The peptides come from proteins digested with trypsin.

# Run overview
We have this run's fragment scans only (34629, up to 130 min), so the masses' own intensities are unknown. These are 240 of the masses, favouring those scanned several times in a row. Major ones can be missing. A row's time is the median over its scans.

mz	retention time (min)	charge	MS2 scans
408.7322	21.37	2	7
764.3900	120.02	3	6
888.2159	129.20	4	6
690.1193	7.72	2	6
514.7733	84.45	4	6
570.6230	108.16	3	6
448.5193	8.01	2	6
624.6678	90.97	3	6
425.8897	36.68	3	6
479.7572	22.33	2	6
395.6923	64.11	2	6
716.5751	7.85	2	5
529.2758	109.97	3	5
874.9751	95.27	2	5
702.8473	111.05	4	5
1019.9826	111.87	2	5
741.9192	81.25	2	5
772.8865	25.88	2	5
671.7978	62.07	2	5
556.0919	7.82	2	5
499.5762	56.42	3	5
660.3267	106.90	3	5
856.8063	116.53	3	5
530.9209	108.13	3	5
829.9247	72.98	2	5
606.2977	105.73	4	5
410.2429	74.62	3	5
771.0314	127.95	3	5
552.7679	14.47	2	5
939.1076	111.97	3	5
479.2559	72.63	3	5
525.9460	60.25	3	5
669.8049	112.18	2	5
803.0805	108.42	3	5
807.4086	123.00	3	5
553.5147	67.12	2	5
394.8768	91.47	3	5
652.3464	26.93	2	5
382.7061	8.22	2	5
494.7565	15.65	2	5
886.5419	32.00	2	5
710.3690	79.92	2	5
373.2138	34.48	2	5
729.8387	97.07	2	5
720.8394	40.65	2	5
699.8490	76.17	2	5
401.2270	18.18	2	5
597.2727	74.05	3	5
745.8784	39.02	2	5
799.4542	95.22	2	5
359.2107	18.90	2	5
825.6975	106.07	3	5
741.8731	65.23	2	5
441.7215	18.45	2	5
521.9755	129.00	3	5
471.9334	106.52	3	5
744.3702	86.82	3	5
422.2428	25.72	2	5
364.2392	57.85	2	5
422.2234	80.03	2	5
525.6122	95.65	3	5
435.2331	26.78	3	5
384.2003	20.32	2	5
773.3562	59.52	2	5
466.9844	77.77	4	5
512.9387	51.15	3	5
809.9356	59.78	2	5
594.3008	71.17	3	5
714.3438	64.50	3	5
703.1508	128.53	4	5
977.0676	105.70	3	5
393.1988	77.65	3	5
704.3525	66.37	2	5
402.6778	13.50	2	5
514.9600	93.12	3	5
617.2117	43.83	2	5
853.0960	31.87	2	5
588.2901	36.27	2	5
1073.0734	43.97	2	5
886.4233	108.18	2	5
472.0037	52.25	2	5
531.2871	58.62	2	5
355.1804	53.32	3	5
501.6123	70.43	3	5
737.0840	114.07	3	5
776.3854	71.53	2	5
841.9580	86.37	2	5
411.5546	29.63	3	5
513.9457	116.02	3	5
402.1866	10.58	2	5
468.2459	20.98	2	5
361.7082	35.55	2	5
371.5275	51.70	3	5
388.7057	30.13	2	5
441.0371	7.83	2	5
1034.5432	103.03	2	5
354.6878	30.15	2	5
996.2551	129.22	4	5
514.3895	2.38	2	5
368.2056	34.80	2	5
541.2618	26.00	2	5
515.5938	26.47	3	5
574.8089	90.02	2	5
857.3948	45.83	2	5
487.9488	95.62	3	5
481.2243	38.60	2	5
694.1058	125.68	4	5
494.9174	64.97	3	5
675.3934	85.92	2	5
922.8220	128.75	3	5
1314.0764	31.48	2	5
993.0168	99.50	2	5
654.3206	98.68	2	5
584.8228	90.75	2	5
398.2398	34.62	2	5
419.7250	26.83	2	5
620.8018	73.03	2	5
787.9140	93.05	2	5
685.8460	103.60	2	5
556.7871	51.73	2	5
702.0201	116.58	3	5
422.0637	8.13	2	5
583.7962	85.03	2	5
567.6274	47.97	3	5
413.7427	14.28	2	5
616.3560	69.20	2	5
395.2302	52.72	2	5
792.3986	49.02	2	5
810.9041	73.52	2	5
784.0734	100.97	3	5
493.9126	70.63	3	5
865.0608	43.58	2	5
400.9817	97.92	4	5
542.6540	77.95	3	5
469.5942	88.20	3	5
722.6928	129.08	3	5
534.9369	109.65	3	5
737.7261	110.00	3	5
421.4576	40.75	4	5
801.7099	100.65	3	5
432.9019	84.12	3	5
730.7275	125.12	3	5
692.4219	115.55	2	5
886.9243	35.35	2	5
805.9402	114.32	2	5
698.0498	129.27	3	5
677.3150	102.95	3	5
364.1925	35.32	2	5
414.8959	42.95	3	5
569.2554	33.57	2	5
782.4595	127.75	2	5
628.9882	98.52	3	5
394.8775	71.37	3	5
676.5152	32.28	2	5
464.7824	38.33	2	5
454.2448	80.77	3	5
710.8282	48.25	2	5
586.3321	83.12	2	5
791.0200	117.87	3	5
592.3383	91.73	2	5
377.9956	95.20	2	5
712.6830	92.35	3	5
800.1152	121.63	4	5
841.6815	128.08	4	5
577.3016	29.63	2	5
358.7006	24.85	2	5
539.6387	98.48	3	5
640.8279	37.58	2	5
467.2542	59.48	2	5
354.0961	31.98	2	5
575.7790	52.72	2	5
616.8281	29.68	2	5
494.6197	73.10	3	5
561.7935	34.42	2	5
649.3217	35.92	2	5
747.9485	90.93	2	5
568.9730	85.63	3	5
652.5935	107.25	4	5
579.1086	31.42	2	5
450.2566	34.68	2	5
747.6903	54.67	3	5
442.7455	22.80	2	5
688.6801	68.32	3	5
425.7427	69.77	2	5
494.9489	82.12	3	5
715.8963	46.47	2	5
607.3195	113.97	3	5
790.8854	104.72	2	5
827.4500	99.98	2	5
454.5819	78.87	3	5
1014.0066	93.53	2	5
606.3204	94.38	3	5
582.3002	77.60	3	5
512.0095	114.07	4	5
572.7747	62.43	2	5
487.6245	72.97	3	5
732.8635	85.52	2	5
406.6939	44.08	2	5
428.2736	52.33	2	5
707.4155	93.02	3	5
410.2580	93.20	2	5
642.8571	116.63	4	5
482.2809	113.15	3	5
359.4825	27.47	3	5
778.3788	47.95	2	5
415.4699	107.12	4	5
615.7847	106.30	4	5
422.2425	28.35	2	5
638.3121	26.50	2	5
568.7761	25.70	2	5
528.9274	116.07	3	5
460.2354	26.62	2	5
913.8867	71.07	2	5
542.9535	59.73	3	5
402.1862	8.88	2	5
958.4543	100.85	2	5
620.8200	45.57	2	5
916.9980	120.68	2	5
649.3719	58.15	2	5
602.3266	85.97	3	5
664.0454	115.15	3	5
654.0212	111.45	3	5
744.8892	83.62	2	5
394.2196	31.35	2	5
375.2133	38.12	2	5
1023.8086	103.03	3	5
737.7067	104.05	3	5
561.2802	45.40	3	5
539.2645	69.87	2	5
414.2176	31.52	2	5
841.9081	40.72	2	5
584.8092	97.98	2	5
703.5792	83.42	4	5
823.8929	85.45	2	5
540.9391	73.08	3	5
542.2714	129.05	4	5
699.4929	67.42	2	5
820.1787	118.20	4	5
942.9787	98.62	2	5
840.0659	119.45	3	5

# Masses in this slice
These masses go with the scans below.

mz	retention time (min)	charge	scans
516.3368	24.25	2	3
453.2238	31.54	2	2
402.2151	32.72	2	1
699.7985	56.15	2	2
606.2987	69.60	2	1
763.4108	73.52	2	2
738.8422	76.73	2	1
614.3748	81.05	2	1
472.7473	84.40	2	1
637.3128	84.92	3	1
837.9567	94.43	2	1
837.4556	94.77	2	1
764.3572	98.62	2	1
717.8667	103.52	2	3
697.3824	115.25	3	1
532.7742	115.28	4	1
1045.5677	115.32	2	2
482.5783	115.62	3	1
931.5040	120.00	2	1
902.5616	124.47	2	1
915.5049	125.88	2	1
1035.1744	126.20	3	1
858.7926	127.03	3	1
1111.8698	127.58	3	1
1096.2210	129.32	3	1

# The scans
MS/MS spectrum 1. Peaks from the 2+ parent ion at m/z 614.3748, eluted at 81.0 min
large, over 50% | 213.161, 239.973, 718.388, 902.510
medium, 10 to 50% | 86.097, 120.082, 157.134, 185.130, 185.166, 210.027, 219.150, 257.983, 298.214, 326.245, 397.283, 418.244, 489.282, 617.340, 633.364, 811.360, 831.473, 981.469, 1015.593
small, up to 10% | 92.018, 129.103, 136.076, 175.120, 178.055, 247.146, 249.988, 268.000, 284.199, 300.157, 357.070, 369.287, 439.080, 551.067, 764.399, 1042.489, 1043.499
What each peak is:
m/z 175.120: y1 +R
m/z 418.244: y4 +GVS
m/z 489.282: y5 +A
m/z 617.340: y6 +Q
m/z 718.388: y7 +T
m/z 831.473: y8 +L
m/z 902.510: y9 +A
m/z 1015.593: y10 +L
m/z 213.161: b2 +VL
m/z 326.245: b3 +L
m/z 397.283: b4 +A
m/z 185.166: a2
m/z 369.287: a4
m/z 298.214: int. LLA
m/z 86.097: L/I immonium
Rank 1: VLLALTQAGVSR
Assignment confidence: confident, 99%
Probably mixed in: ALDYMGLSAGTK (2+, m/z 613.81): b2 185.130, b3 300.157, y7 633.364, y8 764.399, y10 1042.489

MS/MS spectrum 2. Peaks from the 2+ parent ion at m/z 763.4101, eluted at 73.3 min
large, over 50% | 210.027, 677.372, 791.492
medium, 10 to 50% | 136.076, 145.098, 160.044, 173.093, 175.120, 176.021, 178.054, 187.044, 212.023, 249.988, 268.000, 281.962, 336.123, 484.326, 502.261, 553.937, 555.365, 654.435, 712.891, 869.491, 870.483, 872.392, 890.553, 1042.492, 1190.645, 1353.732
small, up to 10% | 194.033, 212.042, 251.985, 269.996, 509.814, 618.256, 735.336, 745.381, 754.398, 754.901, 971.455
What each peak is:
m/z 175.120: y1 +R
m/z 484.326: y4 +PVL
m/z 555.365: y5 +A
m/z 654.435: y6 +V
m/z 791.492: y7 +H
m/z 890.553: y8 +V
m/z 509.814: y9(2+) +Q
m/z 1353.732: y12 +YGD
m/z 677.372: y12(2+)
m/z 712.891: y13(2+) +A
m/z 173.093: b2 +TA
m/z 735.336: b7
m/z 872.392: b8 +H
m/z 971.455: b9 +V
m/z 1042.492: b10 +A
m/z 618.256: b6-18
m/z 145.098: a2
m/z 754.398: precursor-18(2+)
m/z 754.901: precursor-17(2+)
m/z 336.123: int. YGD
m/z 136.076: Y immonium
Rank 1: TAYGDQVHVAPVLR
Assignment confidence: confident, 99%

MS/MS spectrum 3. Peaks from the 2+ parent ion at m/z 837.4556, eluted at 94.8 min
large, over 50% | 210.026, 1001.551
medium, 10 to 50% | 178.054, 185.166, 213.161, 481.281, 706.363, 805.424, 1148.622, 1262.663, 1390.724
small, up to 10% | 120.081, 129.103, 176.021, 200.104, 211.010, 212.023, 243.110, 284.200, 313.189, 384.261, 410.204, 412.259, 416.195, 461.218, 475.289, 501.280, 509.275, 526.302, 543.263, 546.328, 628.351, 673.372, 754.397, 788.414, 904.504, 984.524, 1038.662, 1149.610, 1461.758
What each peak is:
m/z 475.289: y4
m/z 546.328: y5 +A
m/z 706.363: y6 +C(+57.02)
m/z 805.424: y7 +V
m/z 904.504: y8 +V
m/z 1001.551: y9 +P
m/z 501.280: y9(2+)
m/z 1148.622: y10 +F
m/z 1262.663: y11 +N
m/z 1390.724: y13 +GA
m/z 1461.758: y14 +A
m/z 213.161: b2 +VL
m/z 284.200: b3 +A
m/z 412.259: b5 +GA
m/z 526.302: b6 +N
m/z 673.372: b7 +F
m/z 129.103: y1-18
m/z 984.524: y9-17
m/z 509.275: b6-17
m/z 185.166: a2
m/z 384.261: a5
m/z 200.104: int. AGA
m/z 243.110: int. GAN
m/z 313.189: int. LAGA
m/z 120.081: F immonium
Rank 1: VLAGANFPVVC(+57.02)ANLTK
Assignment confidence: confident, 99%

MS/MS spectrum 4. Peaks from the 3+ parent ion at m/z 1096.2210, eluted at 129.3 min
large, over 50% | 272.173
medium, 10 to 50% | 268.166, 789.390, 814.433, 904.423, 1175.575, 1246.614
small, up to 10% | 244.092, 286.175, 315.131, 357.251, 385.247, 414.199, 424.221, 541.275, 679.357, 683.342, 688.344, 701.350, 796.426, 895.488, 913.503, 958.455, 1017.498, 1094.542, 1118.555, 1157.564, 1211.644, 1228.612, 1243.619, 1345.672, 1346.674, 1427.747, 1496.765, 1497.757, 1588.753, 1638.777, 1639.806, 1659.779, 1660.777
What each peak is:
m/z 272.173: y2 +PR
m/z 541.275: y5 +GPD
m/z 688.344: y6 +F
m/z 789.390: y7 +T
m/z 904.423: y8 +N(+0.98)
m/z 1017.498: y9 +L
m/z 1118.555: y10 +T
m/z 1175.575: y11 +G
m/z 1246.614: y12 +A
m/z 1345.672: y13 +V
m/z 1588.753: y16 +GDA
m/z 1659.779: y17 +A
m/z 286.175: b3 +ATL
m/z 385.247: b4 +V
m/z 701.350: b8
m/z 814.433: b9 +I
m/z 913.503: b10 +V
m/z 1243.619: b13 +SNE
m/z 1427.747: b15 +LA
m/z 1157.564: y11-18
m/z 1228.612: y12-18
m/z 268.166: b3-18
m/z 683.342: b8-18
m/z 796.426: b9-18
m/z 895.488: b10-18
m/z 1496.765: b16-18
m/z 1497.757: b16-17
m/z 357.251: a4
m/z 244.092: int. NE
m/z 315.131: int. AGDA
m/z 1346.674: y13 M+1
m/z 1660.777: y17 M+1
Rank 1: ATLVSGDGIVSNELASIAGDAVAGTLN(+0.98)TFGPDPR
Assignment confidence: confident, 99%

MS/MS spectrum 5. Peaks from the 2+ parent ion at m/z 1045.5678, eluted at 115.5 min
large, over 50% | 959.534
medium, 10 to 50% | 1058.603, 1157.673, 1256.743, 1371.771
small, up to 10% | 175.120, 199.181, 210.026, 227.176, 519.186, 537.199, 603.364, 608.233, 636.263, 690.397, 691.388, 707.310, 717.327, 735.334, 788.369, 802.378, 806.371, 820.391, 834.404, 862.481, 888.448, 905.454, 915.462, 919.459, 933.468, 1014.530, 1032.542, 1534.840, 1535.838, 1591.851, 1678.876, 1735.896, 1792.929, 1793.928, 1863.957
What each peak is:
m/z 175.120: y1 +R
m/z 603.364: y5
m/z 690.397: y6 +S
m/z 862.481: y8 +TA
m/z 959.534: y9 +P
m/z 1058.603: y10 +V
m/z 1157.673: y11 +V
m/z 1256.743: y12 +V
m/z 1371.771: y13 +D
m/z 1534.840: y14 +Y
m/z 1591.851: y15 +G
m/z 1678.876: y16 +S
m/z 1735.896: y17 +G
m/z 1792.929: y18 +G
m/z 1863.957: y19 +A
m/z 227.176: b2 +LL
m/z 834.404: b9
m/z 933.468: b10 +V
m/z 1032.542: b11 +V
m/z 888.448: y18-17(2+)
m/z 915.462: b10-18
m/z 1014.530: b11-18
m/z 199.181: a2
m/z 1535.838: y14 M+1
m/z 1793.928: y18 M+1
Rank 1: LLAGGSGYDVVVPTASPFLAR
Assignment confidence: confident, 99%

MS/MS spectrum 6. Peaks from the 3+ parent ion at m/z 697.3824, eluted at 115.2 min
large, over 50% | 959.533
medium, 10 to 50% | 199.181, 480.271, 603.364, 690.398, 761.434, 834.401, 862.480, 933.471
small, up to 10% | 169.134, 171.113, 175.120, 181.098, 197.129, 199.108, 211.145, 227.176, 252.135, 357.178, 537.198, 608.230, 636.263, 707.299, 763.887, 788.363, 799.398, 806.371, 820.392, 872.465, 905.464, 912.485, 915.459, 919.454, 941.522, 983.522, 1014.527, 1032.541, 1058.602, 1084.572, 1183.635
The same neutral mass as scan 5, in a different charge state and at about the same time. Shared peaks include that scan's b10, b11, y1, y5, y6, y8, y9 and y10.
What each peak is:
m/z 175.120: y1 +R
m/z 603.364: y5
m/z 690.398: y6 +S
m/z 761.434: y7 +A
m/z 862.480: y8 +T
m/z 959.533: y9 +P
m/z 480.271: y9(2+)
m/z 1058.602: y10 +V
m/z 227.176: b2 +LL
m/z 834.401: b9
m/z 933.471: b10 +V
m/z 1032.541: b11 +V
m/z 941.522: y9-18
m/z 915.459: b10-18
m/z 1014.527: b11-18
m/z 199.181: a2
m/z 169.134: int. VP-28
m/z 171.113: int. PT-28
m/z 181.098: int. PT-18
m/z 197.129: int. VP
m/z 199.108: int. PT
m/z 357.178: int. PTAS
Rank 1: LLAGGSGYDVVVPTASPFLAR
Assignment confidence: confident, 99%

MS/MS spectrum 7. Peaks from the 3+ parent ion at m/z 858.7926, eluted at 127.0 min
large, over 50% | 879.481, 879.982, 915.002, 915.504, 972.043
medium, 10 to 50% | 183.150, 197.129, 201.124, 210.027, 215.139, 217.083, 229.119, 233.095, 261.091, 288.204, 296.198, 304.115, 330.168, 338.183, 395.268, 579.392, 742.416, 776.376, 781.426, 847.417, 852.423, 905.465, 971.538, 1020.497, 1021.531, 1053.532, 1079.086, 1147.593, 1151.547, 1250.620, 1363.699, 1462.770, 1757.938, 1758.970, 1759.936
What each peak is:
m/z 905.465: y8
m/z 1020.497: y9 +D
m/z 1151.547: y10 +M
m/z 1250.620: y11 +V
m/z 1363.699: y12 +L
m/z 1462.770: y13 +V
m/z 781.426: y14(2+) +V
m/z 1757.938: y16 +PV
m/z 879.481: y16(2+)
m/z 915.002: y17(2+) +A
m/z 971.538: y18(2+) +I
m/z 229.119: b2 +LD
m/z 330.168: b3 +T
m/z 201.124: a2
m/z 296.198: int. PVV
m/z 304.115: int. DTS
m/z 395.268: int. PVVV
m/z 879.982: y16(2+) M+1
m/z 915.504: y17(2+) M+1
m/z 972.043: y18(2+) M+1
Rank 1: LDTSDVIAPVVVLVMDKDTESLGR as its M+2 isotope
Assignment confidence: confident, 99%

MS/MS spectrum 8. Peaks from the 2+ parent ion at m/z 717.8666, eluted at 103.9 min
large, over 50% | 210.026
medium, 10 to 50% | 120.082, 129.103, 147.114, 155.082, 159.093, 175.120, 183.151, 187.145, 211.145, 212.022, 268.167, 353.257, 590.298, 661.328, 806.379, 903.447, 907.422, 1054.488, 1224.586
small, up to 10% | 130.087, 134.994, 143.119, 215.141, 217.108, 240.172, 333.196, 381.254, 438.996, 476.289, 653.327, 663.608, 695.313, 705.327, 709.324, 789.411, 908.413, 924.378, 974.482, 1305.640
What each peak is:
m/z 147.114: y1 +K
m/z 333.196: y2 +W
m/z 590.298: y4 +EQ
m/z 705.327: y5 +D
m/z 806.379: y6 +T
m/z 907.422: y7 +T
m/z 1054.488: y8 +F
m/z 1224.586: y10 +GI
m/z 661.328: y11(2+) +P
m/z 211.145: b2 +LP
m/z 268.167: b3 +G
m/z 381.254: b4 +I
m/z 974.482: b9
m/z 129.103: y1-18
m/z 130.087: y1-17
m/z 183.151: a2
m/z 240.172: a3
m/z 353.257: a4
m/z 155.082: int. PG
m/z 120.082: F immonium
m/z 159.093: W immonium
Rank 1: LPGIFTTDEQWK
Assignment confidence: confident, 99%

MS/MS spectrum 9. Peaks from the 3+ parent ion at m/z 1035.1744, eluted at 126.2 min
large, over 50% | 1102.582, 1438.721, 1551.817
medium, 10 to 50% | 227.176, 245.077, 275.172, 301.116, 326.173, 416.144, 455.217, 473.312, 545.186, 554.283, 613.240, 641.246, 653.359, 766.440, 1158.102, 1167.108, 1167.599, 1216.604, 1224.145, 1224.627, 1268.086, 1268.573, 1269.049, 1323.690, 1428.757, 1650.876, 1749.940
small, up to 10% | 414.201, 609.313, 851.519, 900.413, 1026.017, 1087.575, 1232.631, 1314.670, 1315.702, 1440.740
What each peak is:
m/z 275.172: y2 +QK
m/z 473.312: y4 +VV
m/z 851.519: y8
m/z 1224.627: y11 +DEE
m/z 1323.690: y12 +V
m/z 1438.721: y13 +D
m/z 1551.817: y14 +I
m/z 1650.876: y15 +V
m/z 1749.940: y16 +V
m/z 1102.582: y20(2+)
m/z 1167.108: y21(2+) +E
m/z 245.077: b2 +DE
m/z 416.144: b4 +NG
m/z 545.186: b5 +E
m/z 1158.102: y21-18(2+)
m/z 641.246: b6-17
m/z 227.176: int. LL
m/z 301.116: int. ENG
m/z 326.173: int. EPV
m/z 414.201: int. NGEL
m/z 455.217: int. EPVE
m/z 554.283: int. PVEEV
Rank 1: DENGELLEPVEEVVIDVDEEHAGIVVQK
Assignment confidence: fairly confident, 90%

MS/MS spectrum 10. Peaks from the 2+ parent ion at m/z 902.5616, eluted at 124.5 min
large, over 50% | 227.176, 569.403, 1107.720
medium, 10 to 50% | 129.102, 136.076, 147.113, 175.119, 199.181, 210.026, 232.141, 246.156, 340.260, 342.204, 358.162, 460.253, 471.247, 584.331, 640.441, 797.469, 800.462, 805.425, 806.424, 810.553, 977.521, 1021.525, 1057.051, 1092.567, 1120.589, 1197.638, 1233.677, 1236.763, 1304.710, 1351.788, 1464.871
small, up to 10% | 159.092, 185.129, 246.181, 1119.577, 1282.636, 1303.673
What each peak is:
m/z 147.113: y1 +K
m/z 246.181: y2 +V
m/z 569.403: y5 +PLI
m/z 640.441: y6 +A
m/z 810.553: y8 +GL
m/z 1107.720: y11 +PSL
m/z 1236.763: y12 +E
m/z 1351.788: y13 +D
m/z 1464.871: y14 +L
m/z 227.176: b2 +LL
m/z 340.260: b3 +L
m/z 129.102: y1-18
m/z 199.181: a2
m/z 185.129: int. LA
m/z 342.204: int. LLD
m/z 358.162: int. LDE
m/z 471.247: int. LLDE
Rank 1: LLLLDEPSLGLAPLIVK
Assignment confidence: confident, 99%

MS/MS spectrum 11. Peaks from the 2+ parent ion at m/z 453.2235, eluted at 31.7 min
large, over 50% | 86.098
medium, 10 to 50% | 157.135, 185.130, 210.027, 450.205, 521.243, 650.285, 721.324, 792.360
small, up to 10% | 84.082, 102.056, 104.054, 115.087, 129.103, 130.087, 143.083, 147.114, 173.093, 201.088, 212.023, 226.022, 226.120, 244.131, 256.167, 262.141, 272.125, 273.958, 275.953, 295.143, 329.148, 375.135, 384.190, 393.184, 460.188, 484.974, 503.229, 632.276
What each peak is:
m/z 147.114: y1 +K
m/z 262.141: y2 +D
m/z 393.184: y3 +M
m/z 450.205: y4 +G
m/z 521.243: y5 +A
m/z 650.285: y6 +E
m/z 721.324: y7 +A
m/z 792.360: y8 +A
m/z 185.130: b2 +LA
m/z 256.167: b3 +A
m/z 129.103: y1-18
m/z 130.087: y1-17
m/z 244.131: y2-18
m/z 503.229: y5-18
m/z 632.276: y6-18
m/z 157.135: a2
m/z 115.087: int. AA-28
m/z 143.083: int. AA
m/z 173.093: int. AE-28
m/z 201.088: int. AE
m/z 272.125: int. AAE
m/z 329.148: int. AEAG
m/z 375.135: int. AGMD
m/z 84.082: K-17 immonium
m/z 86.098: L/I immonium
m/z 102.056: E immonium
m/z 104.054: M immonium
Rank 1: LAAEAGMDK
Assignment confidence: confident, 99%

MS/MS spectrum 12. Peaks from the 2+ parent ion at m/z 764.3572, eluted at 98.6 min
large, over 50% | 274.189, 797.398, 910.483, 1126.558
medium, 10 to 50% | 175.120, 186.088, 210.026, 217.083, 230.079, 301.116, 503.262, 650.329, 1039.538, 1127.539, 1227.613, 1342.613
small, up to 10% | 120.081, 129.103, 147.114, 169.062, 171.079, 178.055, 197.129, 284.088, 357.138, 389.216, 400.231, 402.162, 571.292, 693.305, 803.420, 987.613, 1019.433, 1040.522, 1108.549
What each peak is:
m/z 175.120: y1 +R
m/z 274.189: y2 +V
m/z 389.216: y3 +D
m/z 503.262: y4 +N
m/z 650.329: y5 +F
m/z 797.398: y6 +F
m/z 910.483: y7 +L
m/z 1126.558: y9 +SE
m/z 1227.613: y10 +T
m/z 186.088: b2 +AN
m/z 301.116: b3 +D
m/z 402.162: b4 +T
m/z 1108.549: y9-18
m/z 169.062: b2-17
m/z 284.088: b3-17
m/z 217.083: int. DT
m/z 230.079: int. ND
m/z 120.081: F immonium
Rank 1: ANDTSELFFNDVR
Assignment confidence: confident, 99%

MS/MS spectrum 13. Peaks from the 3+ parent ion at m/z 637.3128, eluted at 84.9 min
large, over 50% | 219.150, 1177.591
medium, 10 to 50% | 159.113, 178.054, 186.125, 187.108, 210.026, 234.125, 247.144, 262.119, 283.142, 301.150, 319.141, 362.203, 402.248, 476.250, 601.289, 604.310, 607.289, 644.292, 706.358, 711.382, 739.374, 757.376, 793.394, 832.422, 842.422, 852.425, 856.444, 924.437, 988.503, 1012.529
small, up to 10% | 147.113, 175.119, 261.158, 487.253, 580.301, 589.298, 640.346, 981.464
What each peak is:
m/z 175.119: y1 +R
m/z 402.248: y3 +VQ
m/z 604.310: y5 +SD
m/z 852.425: y7 +TF
m/z 981.464: y8 +E
m/z 1177.591: y10 +PV
m/z 589.298: y10(2+)
m/z 247.144: b2 +FV
m/z 580.301: y10-18(2+)
m/z 219.150: a2
m/z 283.142: int. GQP
Rank 1: FVSVDGQPVETFSDVQR
Assignment confidence: fairly confident, 90%
Probably mixed in: GVKEDDIVQMSVMNTNK (3+, m/z 636.65): y1 147.113, y2 261.158, y3 362.203, y4 476.250, y5 607.289, b6 644.292, y6 706.358, b7 757.376, y7 793.394, b8 856.444, y8 924.437

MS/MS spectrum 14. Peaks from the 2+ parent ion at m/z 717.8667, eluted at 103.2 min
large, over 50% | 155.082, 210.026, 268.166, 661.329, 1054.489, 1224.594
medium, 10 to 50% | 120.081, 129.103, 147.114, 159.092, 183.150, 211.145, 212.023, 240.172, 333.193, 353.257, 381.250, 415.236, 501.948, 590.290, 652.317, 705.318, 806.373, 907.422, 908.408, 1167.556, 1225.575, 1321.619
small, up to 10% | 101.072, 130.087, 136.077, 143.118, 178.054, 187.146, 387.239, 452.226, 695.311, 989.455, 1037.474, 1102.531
Same precursor as scan 8. Shared peaks include that scan's y2, y4, y5, y6, y7, y8, y10 and y11(2+).
What each peak is:
m/z 147.114: y1 +K
m/z 333.193: y2 +W
m/z 590.290: y4 +EQ
m/z 705.318: y5 +D
m/z 806.373: y6 +T
m/z 907.422: y7 +T
m/z 1054.489: y8 +F
m/z 1167.556: y9 +I
m/z 1224.594: y10 +G
m/z 661.329: y11(2+) +P
m/z 211.145: b2 +LP
m/z 268.166: b3 +G
m/z 381.250: b4 +I
m/z 1102.531: b10
m/z 129.103: y1-18
m/z 130.087: y1-17
m/z 1037.474: y8-17
m/z 652.317: y11-18(2+)
m/z 183.150: a2
m/z 240.172: a3
m/z 353.257: a4
m/z 155.082: int. PG
m/z 415.236: int. PGIF
m/z 101.072: Q immonium
m/z 120.081: F immonium
m/z 159.092: W immonium
Rank 1: LPGIFTTDEQWK
Assignment confidence: confident, 99%

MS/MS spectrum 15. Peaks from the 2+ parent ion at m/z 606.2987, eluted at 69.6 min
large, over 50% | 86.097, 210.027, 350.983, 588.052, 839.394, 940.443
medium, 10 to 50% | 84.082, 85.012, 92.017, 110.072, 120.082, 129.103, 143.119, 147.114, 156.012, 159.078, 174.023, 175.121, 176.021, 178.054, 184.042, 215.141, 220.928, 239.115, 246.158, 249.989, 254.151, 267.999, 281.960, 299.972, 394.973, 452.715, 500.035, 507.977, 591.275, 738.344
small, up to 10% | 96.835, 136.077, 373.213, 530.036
What each peak is:
m/z 175.121: y1 +R
m/z 246.158: y2 +A
m/z 591.275: y5 +TDE
m/z 738.344: y6 +F
m/z 839.394: y7 +T
m/z 940.443: y8 +T
m/z 159.078: b2 +AS
m/z 373.213: b4 +LT
m/z 254.151: b3-18
m/z 86.097: L/I immonium
m/z 120.082: F immonium
Rank 1: ASLTTFTDEAR
Assignment confidence: confident, 99%

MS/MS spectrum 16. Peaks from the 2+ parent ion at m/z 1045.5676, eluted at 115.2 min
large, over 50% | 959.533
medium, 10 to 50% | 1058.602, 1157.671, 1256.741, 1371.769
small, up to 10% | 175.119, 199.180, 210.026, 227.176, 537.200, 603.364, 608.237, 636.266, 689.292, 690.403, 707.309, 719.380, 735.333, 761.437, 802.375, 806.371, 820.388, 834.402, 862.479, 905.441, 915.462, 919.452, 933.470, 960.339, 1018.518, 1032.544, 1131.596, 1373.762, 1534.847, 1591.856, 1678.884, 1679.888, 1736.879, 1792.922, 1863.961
The same precursor as scan 5 and at about the same time. Shared peaks include scan 5's y11, y12, y13, y14, y15, y16, y18 and y19.
What each peak is:
m/z 175.119: y1 +R
m/z 603.364: y5
m/z 690.403: y6 +S
m/z 761.437: y7 +A
m/z 862.479: y8 +T
m/z 959.533: y9 +P
m/z 1058.602: y10 +V
m/z 1157.671: y11 +V
m/z 1256.741: y12 +V
m/z 1371.769: y13 +D
m/z 1534.847: y14 +Y
m/z 1591.856: y15 +G
m/z 1678.884: y16 +S
m/z 1792.922: y18 +GG
m/z 1863.961: y19 +A
m/z 227.176: b2 +LL
m/z 719.380: b8
m/z 834.402: b9 +D
m/z 933.470: b10 +V
m/z 1032.544: b11 +V
m/z 1131.596: b12 +V
m/z 915.462: b10-18
m/z 199.180: a2
m/z 1679.888: y16 M+1
Rank 1: LLAGGSGYDVVVPTASPFLAR
Assignment confidence: confident, 99%

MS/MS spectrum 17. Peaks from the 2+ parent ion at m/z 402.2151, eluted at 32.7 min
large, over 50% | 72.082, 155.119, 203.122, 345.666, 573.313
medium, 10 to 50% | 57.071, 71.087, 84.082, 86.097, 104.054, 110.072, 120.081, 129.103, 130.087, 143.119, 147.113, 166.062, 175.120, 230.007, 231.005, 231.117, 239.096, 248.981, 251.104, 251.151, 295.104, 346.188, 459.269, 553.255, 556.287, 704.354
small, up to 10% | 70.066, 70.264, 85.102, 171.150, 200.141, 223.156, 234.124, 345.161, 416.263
What each peak is:
m/z 175.120: y1 +R
m/z 346.188: y3 +GN
m/z 459.269: y4 +I
m/z 573.313: y5 +N
m/z 704.354: y6 +M
m/z 231.117: b2 +VM
m/z 345.161: b3 +N
m/z 556.287: y5-17
m/z 203.122: a2
m/z 72.082: V immonium
m/z 86.097: L/I immonium
m/z 104.054: M immonium
Rank 1: VMNIGNR
Assignment confidence: confident, 99%

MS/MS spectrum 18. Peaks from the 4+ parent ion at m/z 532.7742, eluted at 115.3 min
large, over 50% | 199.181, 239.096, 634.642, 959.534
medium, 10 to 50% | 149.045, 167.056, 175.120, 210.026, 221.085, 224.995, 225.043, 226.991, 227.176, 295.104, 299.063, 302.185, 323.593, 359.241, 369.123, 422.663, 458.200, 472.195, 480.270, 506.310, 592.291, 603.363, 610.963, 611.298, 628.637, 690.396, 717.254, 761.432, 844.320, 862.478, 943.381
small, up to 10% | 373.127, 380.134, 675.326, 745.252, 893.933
What each peak is:
m/z 175.120: y1 +R
m/z 359.241: y3 +LA
m/z 506.310: y4 +F
m/z 603.363: y5 +P
m/z 302.185: y5(2+)
m/z 690.396: y6 +S
m/z 761.432: y7 +A
m/z 862.478: y8 +T
m/z 959.534: y9 +P
m/z 480.270: y9(2+)
m/z 227.176: b2 +LL
m/z 199.181: a2
Rank 1: LLAGGSGYDVVVPTASPFLAR and a calcium ion in place of two protons (+37.947 Da), position not fixed by the fragments
Assignment confidence: tentative, 40%

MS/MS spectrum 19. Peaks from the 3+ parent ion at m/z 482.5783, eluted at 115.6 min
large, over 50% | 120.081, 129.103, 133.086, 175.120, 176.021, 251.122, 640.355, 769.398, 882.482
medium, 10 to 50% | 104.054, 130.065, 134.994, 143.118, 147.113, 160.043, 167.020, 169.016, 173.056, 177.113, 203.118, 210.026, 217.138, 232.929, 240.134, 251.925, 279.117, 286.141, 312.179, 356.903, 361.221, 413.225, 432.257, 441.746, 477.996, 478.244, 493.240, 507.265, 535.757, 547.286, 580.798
What each peak is:
m/z 175.120: y1 +R
m/z 312.179: y2 +H
m/z 413.225: y3 +T
m/z 640.355: y5 +NL
m/z 769.398: y6 +E
m/z 882.482: y7 +L
m/z 441.746: y7(2+)
m/z 507.265: y8(2+) +M
m/z 580.798: y9(2+) +F
m/z 173.056: b2 +DG
m/z 286.141: b3 +L
m/z 251.122: int. FM-28
m/z 279.117: int. FM
m/z 104.054: M immonium
m/z 120.081: F immonium
Rank 1: DGLFMLENLTHR
Assignment confidence: confident, 99%

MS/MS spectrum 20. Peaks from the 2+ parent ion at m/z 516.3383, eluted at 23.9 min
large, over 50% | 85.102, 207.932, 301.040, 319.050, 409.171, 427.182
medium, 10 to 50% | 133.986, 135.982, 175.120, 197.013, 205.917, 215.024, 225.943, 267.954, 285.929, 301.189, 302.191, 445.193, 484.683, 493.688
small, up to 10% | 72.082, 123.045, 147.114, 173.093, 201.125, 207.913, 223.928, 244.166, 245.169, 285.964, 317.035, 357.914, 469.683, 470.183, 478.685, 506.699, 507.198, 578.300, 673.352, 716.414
What each peak is: none made
Rank 1: no confident match

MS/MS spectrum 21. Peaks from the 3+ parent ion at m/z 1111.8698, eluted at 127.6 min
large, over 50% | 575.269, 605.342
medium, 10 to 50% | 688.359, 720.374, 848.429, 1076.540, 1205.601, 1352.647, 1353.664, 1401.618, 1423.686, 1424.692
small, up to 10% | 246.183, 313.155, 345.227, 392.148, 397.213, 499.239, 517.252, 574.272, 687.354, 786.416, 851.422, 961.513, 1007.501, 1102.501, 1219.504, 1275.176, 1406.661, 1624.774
What each peak is:
m/z 345.227: y3 +GIR
m/z 605.342: y5 +PY
m/z 720.374: y6 +D
m/z 848.429: y7 +Q
m/z 961.513: y8 +L
m/z 1076.540: y9 +D
m/z 1205.601: y10 +E
m/z 1352.647: y11 +F
m/z 1423.686: y12 +A
m/z 517.252: b5
m/z 1406.661: b13
m/z 499.239: b5-18
m/z 392.148: int. FED
m/z 1424.692: y12 M+1
Rank 1: GSVC(+57.02)IYQGEELGLTEASLAFEDLQDPYGIR as its M+3 isotope
Assignment confidence: fairly confident, 90%

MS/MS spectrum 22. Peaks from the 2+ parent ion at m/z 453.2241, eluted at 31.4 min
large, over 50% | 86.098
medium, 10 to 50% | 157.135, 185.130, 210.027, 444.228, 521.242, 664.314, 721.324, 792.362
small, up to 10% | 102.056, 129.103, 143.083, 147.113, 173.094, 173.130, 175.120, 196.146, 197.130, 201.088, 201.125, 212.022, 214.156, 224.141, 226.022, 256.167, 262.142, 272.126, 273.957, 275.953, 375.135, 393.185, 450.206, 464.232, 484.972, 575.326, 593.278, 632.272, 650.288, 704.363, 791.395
Same precursor as scan 11 and at about the same time. Shared peaks include scan 11's y1, y2, y3, y4, y5, y6, y7 and y8.
What each peak is:
m/z 147.113: y1 +K
m/z 262.142: y2 +D
m/z 393.185: y3 +M
m/z 450.206: y4 +G
m/z 521.242: y5 +A
m/z 650.288: y6 +E
m/z 721.324: y7 +A
m/z 792.362: y8 +A
m/z 185.130: b2 +LA
m/z 256.167: b3 +A
m/z 129.103: y1-18
m/z 632.272: y6-18
m/z 157.135: a2
m/z 143.083: int. AA
m/z 173.094: int. AE-28
m/z 201.088: int. AE
m/z 272.126: int. AAE
m/z 375.135: int. AGMD
m/z 86.098: L/I immonium
m/z 102.056: E immonium
Rank 1: LAAEAGMDK
Assignment confidence: confident, 99%

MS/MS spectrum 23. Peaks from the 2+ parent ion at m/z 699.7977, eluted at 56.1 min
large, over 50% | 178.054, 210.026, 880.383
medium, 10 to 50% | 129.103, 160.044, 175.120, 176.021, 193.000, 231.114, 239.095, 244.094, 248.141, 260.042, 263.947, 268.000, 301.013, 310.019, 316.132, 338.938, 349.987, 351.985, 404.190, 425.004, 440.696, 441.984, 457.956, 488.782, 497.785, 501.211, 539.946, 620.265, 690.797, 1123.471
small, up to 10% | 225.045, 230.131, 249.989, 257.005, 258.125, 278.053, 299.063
What each peak is:
m/z 175.120: y1 +R
m/z 404.190: y3 +ND
m/z 620.265: y5 +TD
m/z 440.696: y7(2+) +PY
m/z 1123.471: y10 +GGE
m/z 880.383: b8
m/z 258.125: b2-18
m/z 316.132: b3-17
m/z 501.211: b5-18
m/z 248.141: a2
m/z 690.797: precursor-18(2+)
m/z 244.094: int. GGE
Rank 1: QFGGEPYTDNDR
Assignment confidence: confident, 99%

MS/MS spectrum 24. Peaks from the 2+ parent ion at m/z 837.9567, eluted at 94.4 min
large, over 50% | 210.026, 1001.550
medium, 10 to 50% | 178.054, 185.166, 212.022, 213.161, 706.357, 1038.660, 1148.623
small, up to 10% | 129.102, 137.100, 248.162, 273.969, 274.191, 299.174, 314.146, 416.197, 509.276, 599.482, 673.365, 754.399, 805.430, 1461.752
What each peak is:
m/z 248.162: y2 +TK
m/z 706.357: y6
m/z 805.430: y7 +V
m/z 1001.550: y9 +PV
m/z 1148.623: y10 +F
m/z 1461.752: y14
m/z 213.161: b2 +VL
m/z 673.365: b7
m/z 129.102: y1-18
m/z 509.276: b6-17
m/z 185.166: a2
m/z 299.174: int. ANL
m/z 314.146: int. AGAN
Rank 1: VLAGANFPVVC(+57.02)ANLTK as its M+1 isotope
Assignment confidence: fairly confident, 90%

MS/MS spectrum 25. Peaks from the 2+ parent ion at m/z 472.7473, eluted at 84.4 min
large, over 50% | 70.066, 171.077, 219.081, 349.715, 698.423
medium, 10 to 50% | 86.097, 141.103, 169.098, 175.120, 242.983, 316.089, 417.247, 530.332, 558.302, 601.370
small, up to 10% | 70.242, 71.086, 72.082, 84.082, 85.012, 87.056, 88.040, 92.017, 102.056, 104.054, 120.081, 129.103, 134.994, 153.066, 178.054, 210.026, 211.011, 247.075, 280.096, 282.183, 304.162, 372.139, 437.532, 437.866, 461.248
What each peak is:
m/z 175.120: y1 +R
m/z 304.162: y2 +E
m/z 417.247: y3 +L
m/z 530.332: y4 +L
m/z 601.370: y5 +A
m/z 698.423: y6 +P
m/z 349.715: y6(2+)
m/z 247.075: b2 +DM
m/z 88.040: a1
m/z 219.081: a2
m/z 141.103: int. PA-28
m/z 169.098: int. PA
m/z 282.183: int. PAL
m/z 70.066: P immonium
m/z 86.097: L/I immonium
m/z 102.056: E immonium
m/z 104.054: M immonium
Rank 1: DMPALLER
Assignment confidence: confident, 99%

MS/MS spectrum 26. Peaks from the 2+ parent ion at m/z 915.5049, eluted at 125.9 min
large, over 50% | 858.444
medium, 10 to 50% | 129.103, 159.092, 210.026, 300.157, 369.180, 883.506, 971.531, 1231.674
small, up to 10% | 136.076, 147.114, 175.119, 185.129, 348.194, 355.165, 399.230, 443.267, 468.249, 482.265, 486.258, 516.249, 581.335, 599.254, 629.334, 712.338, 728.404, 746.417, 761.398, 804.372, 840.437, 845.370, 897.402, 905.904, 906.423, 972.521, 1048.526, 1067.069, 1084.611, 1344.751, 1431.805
What each peak is:
m/z 147.114: y1 +K
m/z 761.398: y7
m/z 858.444: y8 +P
m/z 971.531: y9 +L
m/z 1084.611: y10 +I
m/z 1231.674: y11 +F
m/z 1344.751: y12 +I
m/z 1431.805: y13 +S
m/z 300.157: b3 +ADI
m/z 399.230: b4 +V
m/z 486.258: b5 +S
m/z 746.417: b7 +IF
m/z 129.103: y1-18
m/z 840.437: y8-18
m/z 468.249: b5-18
m/z 581.335: b6-18
m/z 728.404: b7-18
m/z 348.194: int. SIF
m/z 599.254: int. PPSMGE
Rank 1: ADIVSIFILPPSMGELK
Assignment confidence: confident, 99%

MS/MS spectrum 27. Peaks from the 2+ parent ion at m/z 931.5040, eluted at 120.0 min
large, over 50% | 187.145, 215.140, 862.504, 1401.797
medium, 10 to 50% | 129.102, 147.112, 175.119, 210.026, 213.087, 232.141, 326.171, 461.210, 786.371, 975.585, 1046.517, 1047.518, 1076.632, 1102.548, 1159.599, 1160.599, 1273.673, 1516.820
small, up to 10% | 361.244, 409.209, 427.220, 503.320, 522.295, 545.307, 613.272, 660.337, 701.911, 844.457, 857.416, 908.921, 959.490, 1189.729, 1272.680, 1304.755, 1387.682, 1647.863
What each peak is:
m/z 147.112: y1 +K
m/z 361.244: y3 +TL
m/z 503.320: y5 +AA
m/z 862.504: y8 +PYV
m/z 975.585: y9 +L
m/z 1076.632: y10 +T
m/z 1189.729: y11 +L
m/z 1304.755: y12 +D
m/z 1401.797: y13 +P
m/z 1516.820: y14 +D
m/z 1647.863: y15 +M
m/z 215.140: b2 +TI
m/z 461.210: b4 +MD
m/z 786.371: b7 +PDL
m/z 129.102: y1-18
m/z 187.145: a2
m/z 213.087: int. DP
m/z 326.171: int. PDL
m/z 427.220: int. PDLT
Rank 1: TIMDPDLTLPYVAATLK
Assignment confidence: confident, 99%
Probably mixed in: ASEGNELLSDAIDEAIGR (2+, m/z 930.45): y1 175.119, y2 232.141, y5 545.307, y8 844.457, y10 1046.517, y11 1159.599, y12 1272.680

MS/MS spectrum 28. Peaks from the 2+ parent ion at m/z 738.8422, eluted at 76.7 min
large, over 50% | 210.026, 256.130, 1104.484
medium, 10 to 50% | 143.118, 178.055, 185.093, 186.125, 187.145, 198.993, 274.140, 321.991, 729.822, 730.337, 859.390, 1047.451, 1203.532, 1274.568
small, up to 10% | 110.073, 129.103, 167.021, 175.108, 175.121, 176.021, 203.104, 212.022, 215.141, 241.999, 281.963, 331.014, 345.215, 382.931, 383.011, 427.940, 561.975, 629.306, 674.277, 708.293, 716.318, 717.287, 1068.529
What each peak is:
m/z 175.121: y1 +R
m/z 629.306: y5
m/z 859.390: y7 +ET
m/z 1047.451: y9 +GM
m/z 1104.484: y10 +G
m/z 1203.532: y11 +V
m/z 1274.568: y12 +A
m/z 203.104: b2 +TT
m/z 274.140: b3 +A
m/z 185.093: b2-18
m/z 256.130: b3-18
m/z 175.108: a2
m/z 730.337: precursor-17(2+)
Rank 1: TTAVGGMETSYGFR
Assignment confidence: confident, 99%

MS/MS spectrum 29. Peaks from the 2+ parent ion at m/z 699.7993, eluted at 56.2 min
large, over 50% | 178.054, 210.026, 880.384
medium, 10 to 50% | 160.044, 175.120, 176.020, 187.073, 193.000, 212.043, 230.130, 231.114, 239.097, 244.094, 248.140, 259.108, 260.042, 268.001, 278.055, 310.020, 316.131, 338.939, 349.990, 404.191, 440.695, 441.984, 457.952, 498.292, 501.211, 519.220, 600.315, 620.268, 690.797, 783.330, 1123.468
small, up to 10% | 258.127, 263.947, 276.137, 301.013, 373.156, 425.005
Same precursor as scan 23 and at about the same time. Recurring here: that scan's b8, y1, y3, y5, y7(2+) and y10.
What each peak is:
m/z 175.120: y1 +R
m/z 404.191: y3 +ND
m/z 620.268: y5 +TD
m/z 783.330: y6 +Y
m/z 440.695: y7(2+) +P
m/z 1123.468: y10 +GGE
m/z 276.137: b2 +QF
m/z 519.220: b5 +GGE
m/z 880.384: b8 +PYT
m/z 258.127: b2-18
m/z 259.108: b2-17
m/z 316.131: b3-17
m/z 373.156: b4-17
m/z 501.211: b5-18
m/z 248.140: a2
m/z 690.797: precursor-18(2+)
m/z 187.073: int. GE
m/z 244.094: int. GGE
Rank 1: QFGGEPYTDNDR
Assignment confidence: confident, 99%

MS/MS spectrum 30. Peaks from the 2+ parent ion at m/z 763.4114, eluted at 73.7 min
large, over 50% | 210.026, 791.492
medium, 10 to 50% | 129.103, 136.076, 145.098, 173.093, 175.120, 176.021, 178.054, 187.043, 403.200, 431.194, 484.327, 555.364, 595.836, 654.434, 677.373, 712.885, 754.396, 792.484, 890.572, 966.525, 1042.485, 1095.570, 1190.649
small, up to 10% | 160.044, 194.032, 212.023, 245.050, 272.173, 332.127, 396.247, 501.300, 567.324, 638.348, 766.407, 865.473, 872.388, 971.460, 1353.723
The same precursor as scan 2 and at about the same time. Shared peaks include scan 2's y4, y5, y6, y7, y8, y12, y12(2+) and y13(2+).
What each peak is:
m/z 175.120: y1 +R
m/z 484.327: y4 +PVL
m/z 555.364: y5 +A
m/z 654.434: y6 +V
m/z 791.492: y7 +H
m/z 396.247: y7(2+)
m/z 890.572: y8 +V
m/z 567.324: y10(2+) +DQ
m/z 1190.649: y11 +G
m/z 595.836: y11(2+)
m/z 1353.723: y12 +Y
m/z 677.373: y12(2+)
m/z 712.885: y13(2+) +A
m/z 173.093: b2 +TA
m/z 872.388: b8
m/z 971.460: b9 +V
m/z 1042.485: b10 +A
m/z 501.300: y9-17(2+)
m/z 145.098: a2
m/z 754.396: precursor-18(2+)
m/z 136.076: Y immonium
Rank 1: TAYGDQVHVAPVLR
Assignment confidence: confident, 99%

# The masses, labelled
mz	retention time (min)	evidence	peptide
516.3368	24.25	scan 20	no label
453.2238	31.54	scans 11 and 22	LAAEAGMDK
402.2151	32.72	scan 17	VMNIGNR
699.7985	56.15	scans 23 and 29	QFGGEPYTDNDR
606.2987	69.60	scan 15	ASLTTFTDEAR
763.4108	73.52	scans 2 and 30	TAYGDQVHVAPVLR
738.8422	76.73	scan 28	TTAVGGMETSYGFR
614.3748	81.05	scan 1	VLLALTQAGVSR
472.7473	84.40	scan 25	DMPALLER
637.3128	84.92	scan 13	FVSVDGQPVETFSDVQR
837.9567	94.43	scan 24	VLAGANFPVVC(+57.02)ANLTK as its M+1 isotope
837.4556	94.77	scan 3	VLAGANFPVVC(+57.02)ANLTK
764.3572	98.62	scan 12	ANDTSELFFNDVR
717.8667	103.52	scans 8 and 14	LPGIFTTDEQWK
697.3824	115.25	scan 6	LLAGGSGYDVVVPTASPFLAR
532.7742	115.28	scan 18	LLAGGSGYDVVVPTASPFLAR + a calcium ion in place of two protons (+37.947 Da) (site open) (only a guess)
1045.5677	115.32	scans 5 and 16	LLAGGSGYDVVVPTASPFLAR
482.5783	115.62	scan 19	DGLFMLENLTHR
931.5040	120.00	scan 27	TIMDPDLTLPYVAATLK
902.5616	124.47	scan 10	LLLLDEPSLGLAPLIVK
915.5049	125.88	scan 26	ADIVSIFILPPSMGELK
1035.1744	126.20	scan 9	DENGELLEPVEEVVIDVDEEHAGIVVQK
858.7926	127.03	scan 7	LDTSDVIAPVVVLVMDKDTESLGR as its M+2 isotope
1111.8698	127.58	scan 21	GSVC(+57.02)IYQGEELGLTEASLAFEDLQDPYGIR as its M+3 isotope
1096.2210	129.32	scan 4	ATLVSGDGIVSNELASIAGDAVAGTLN(+0.98)TFGPDPR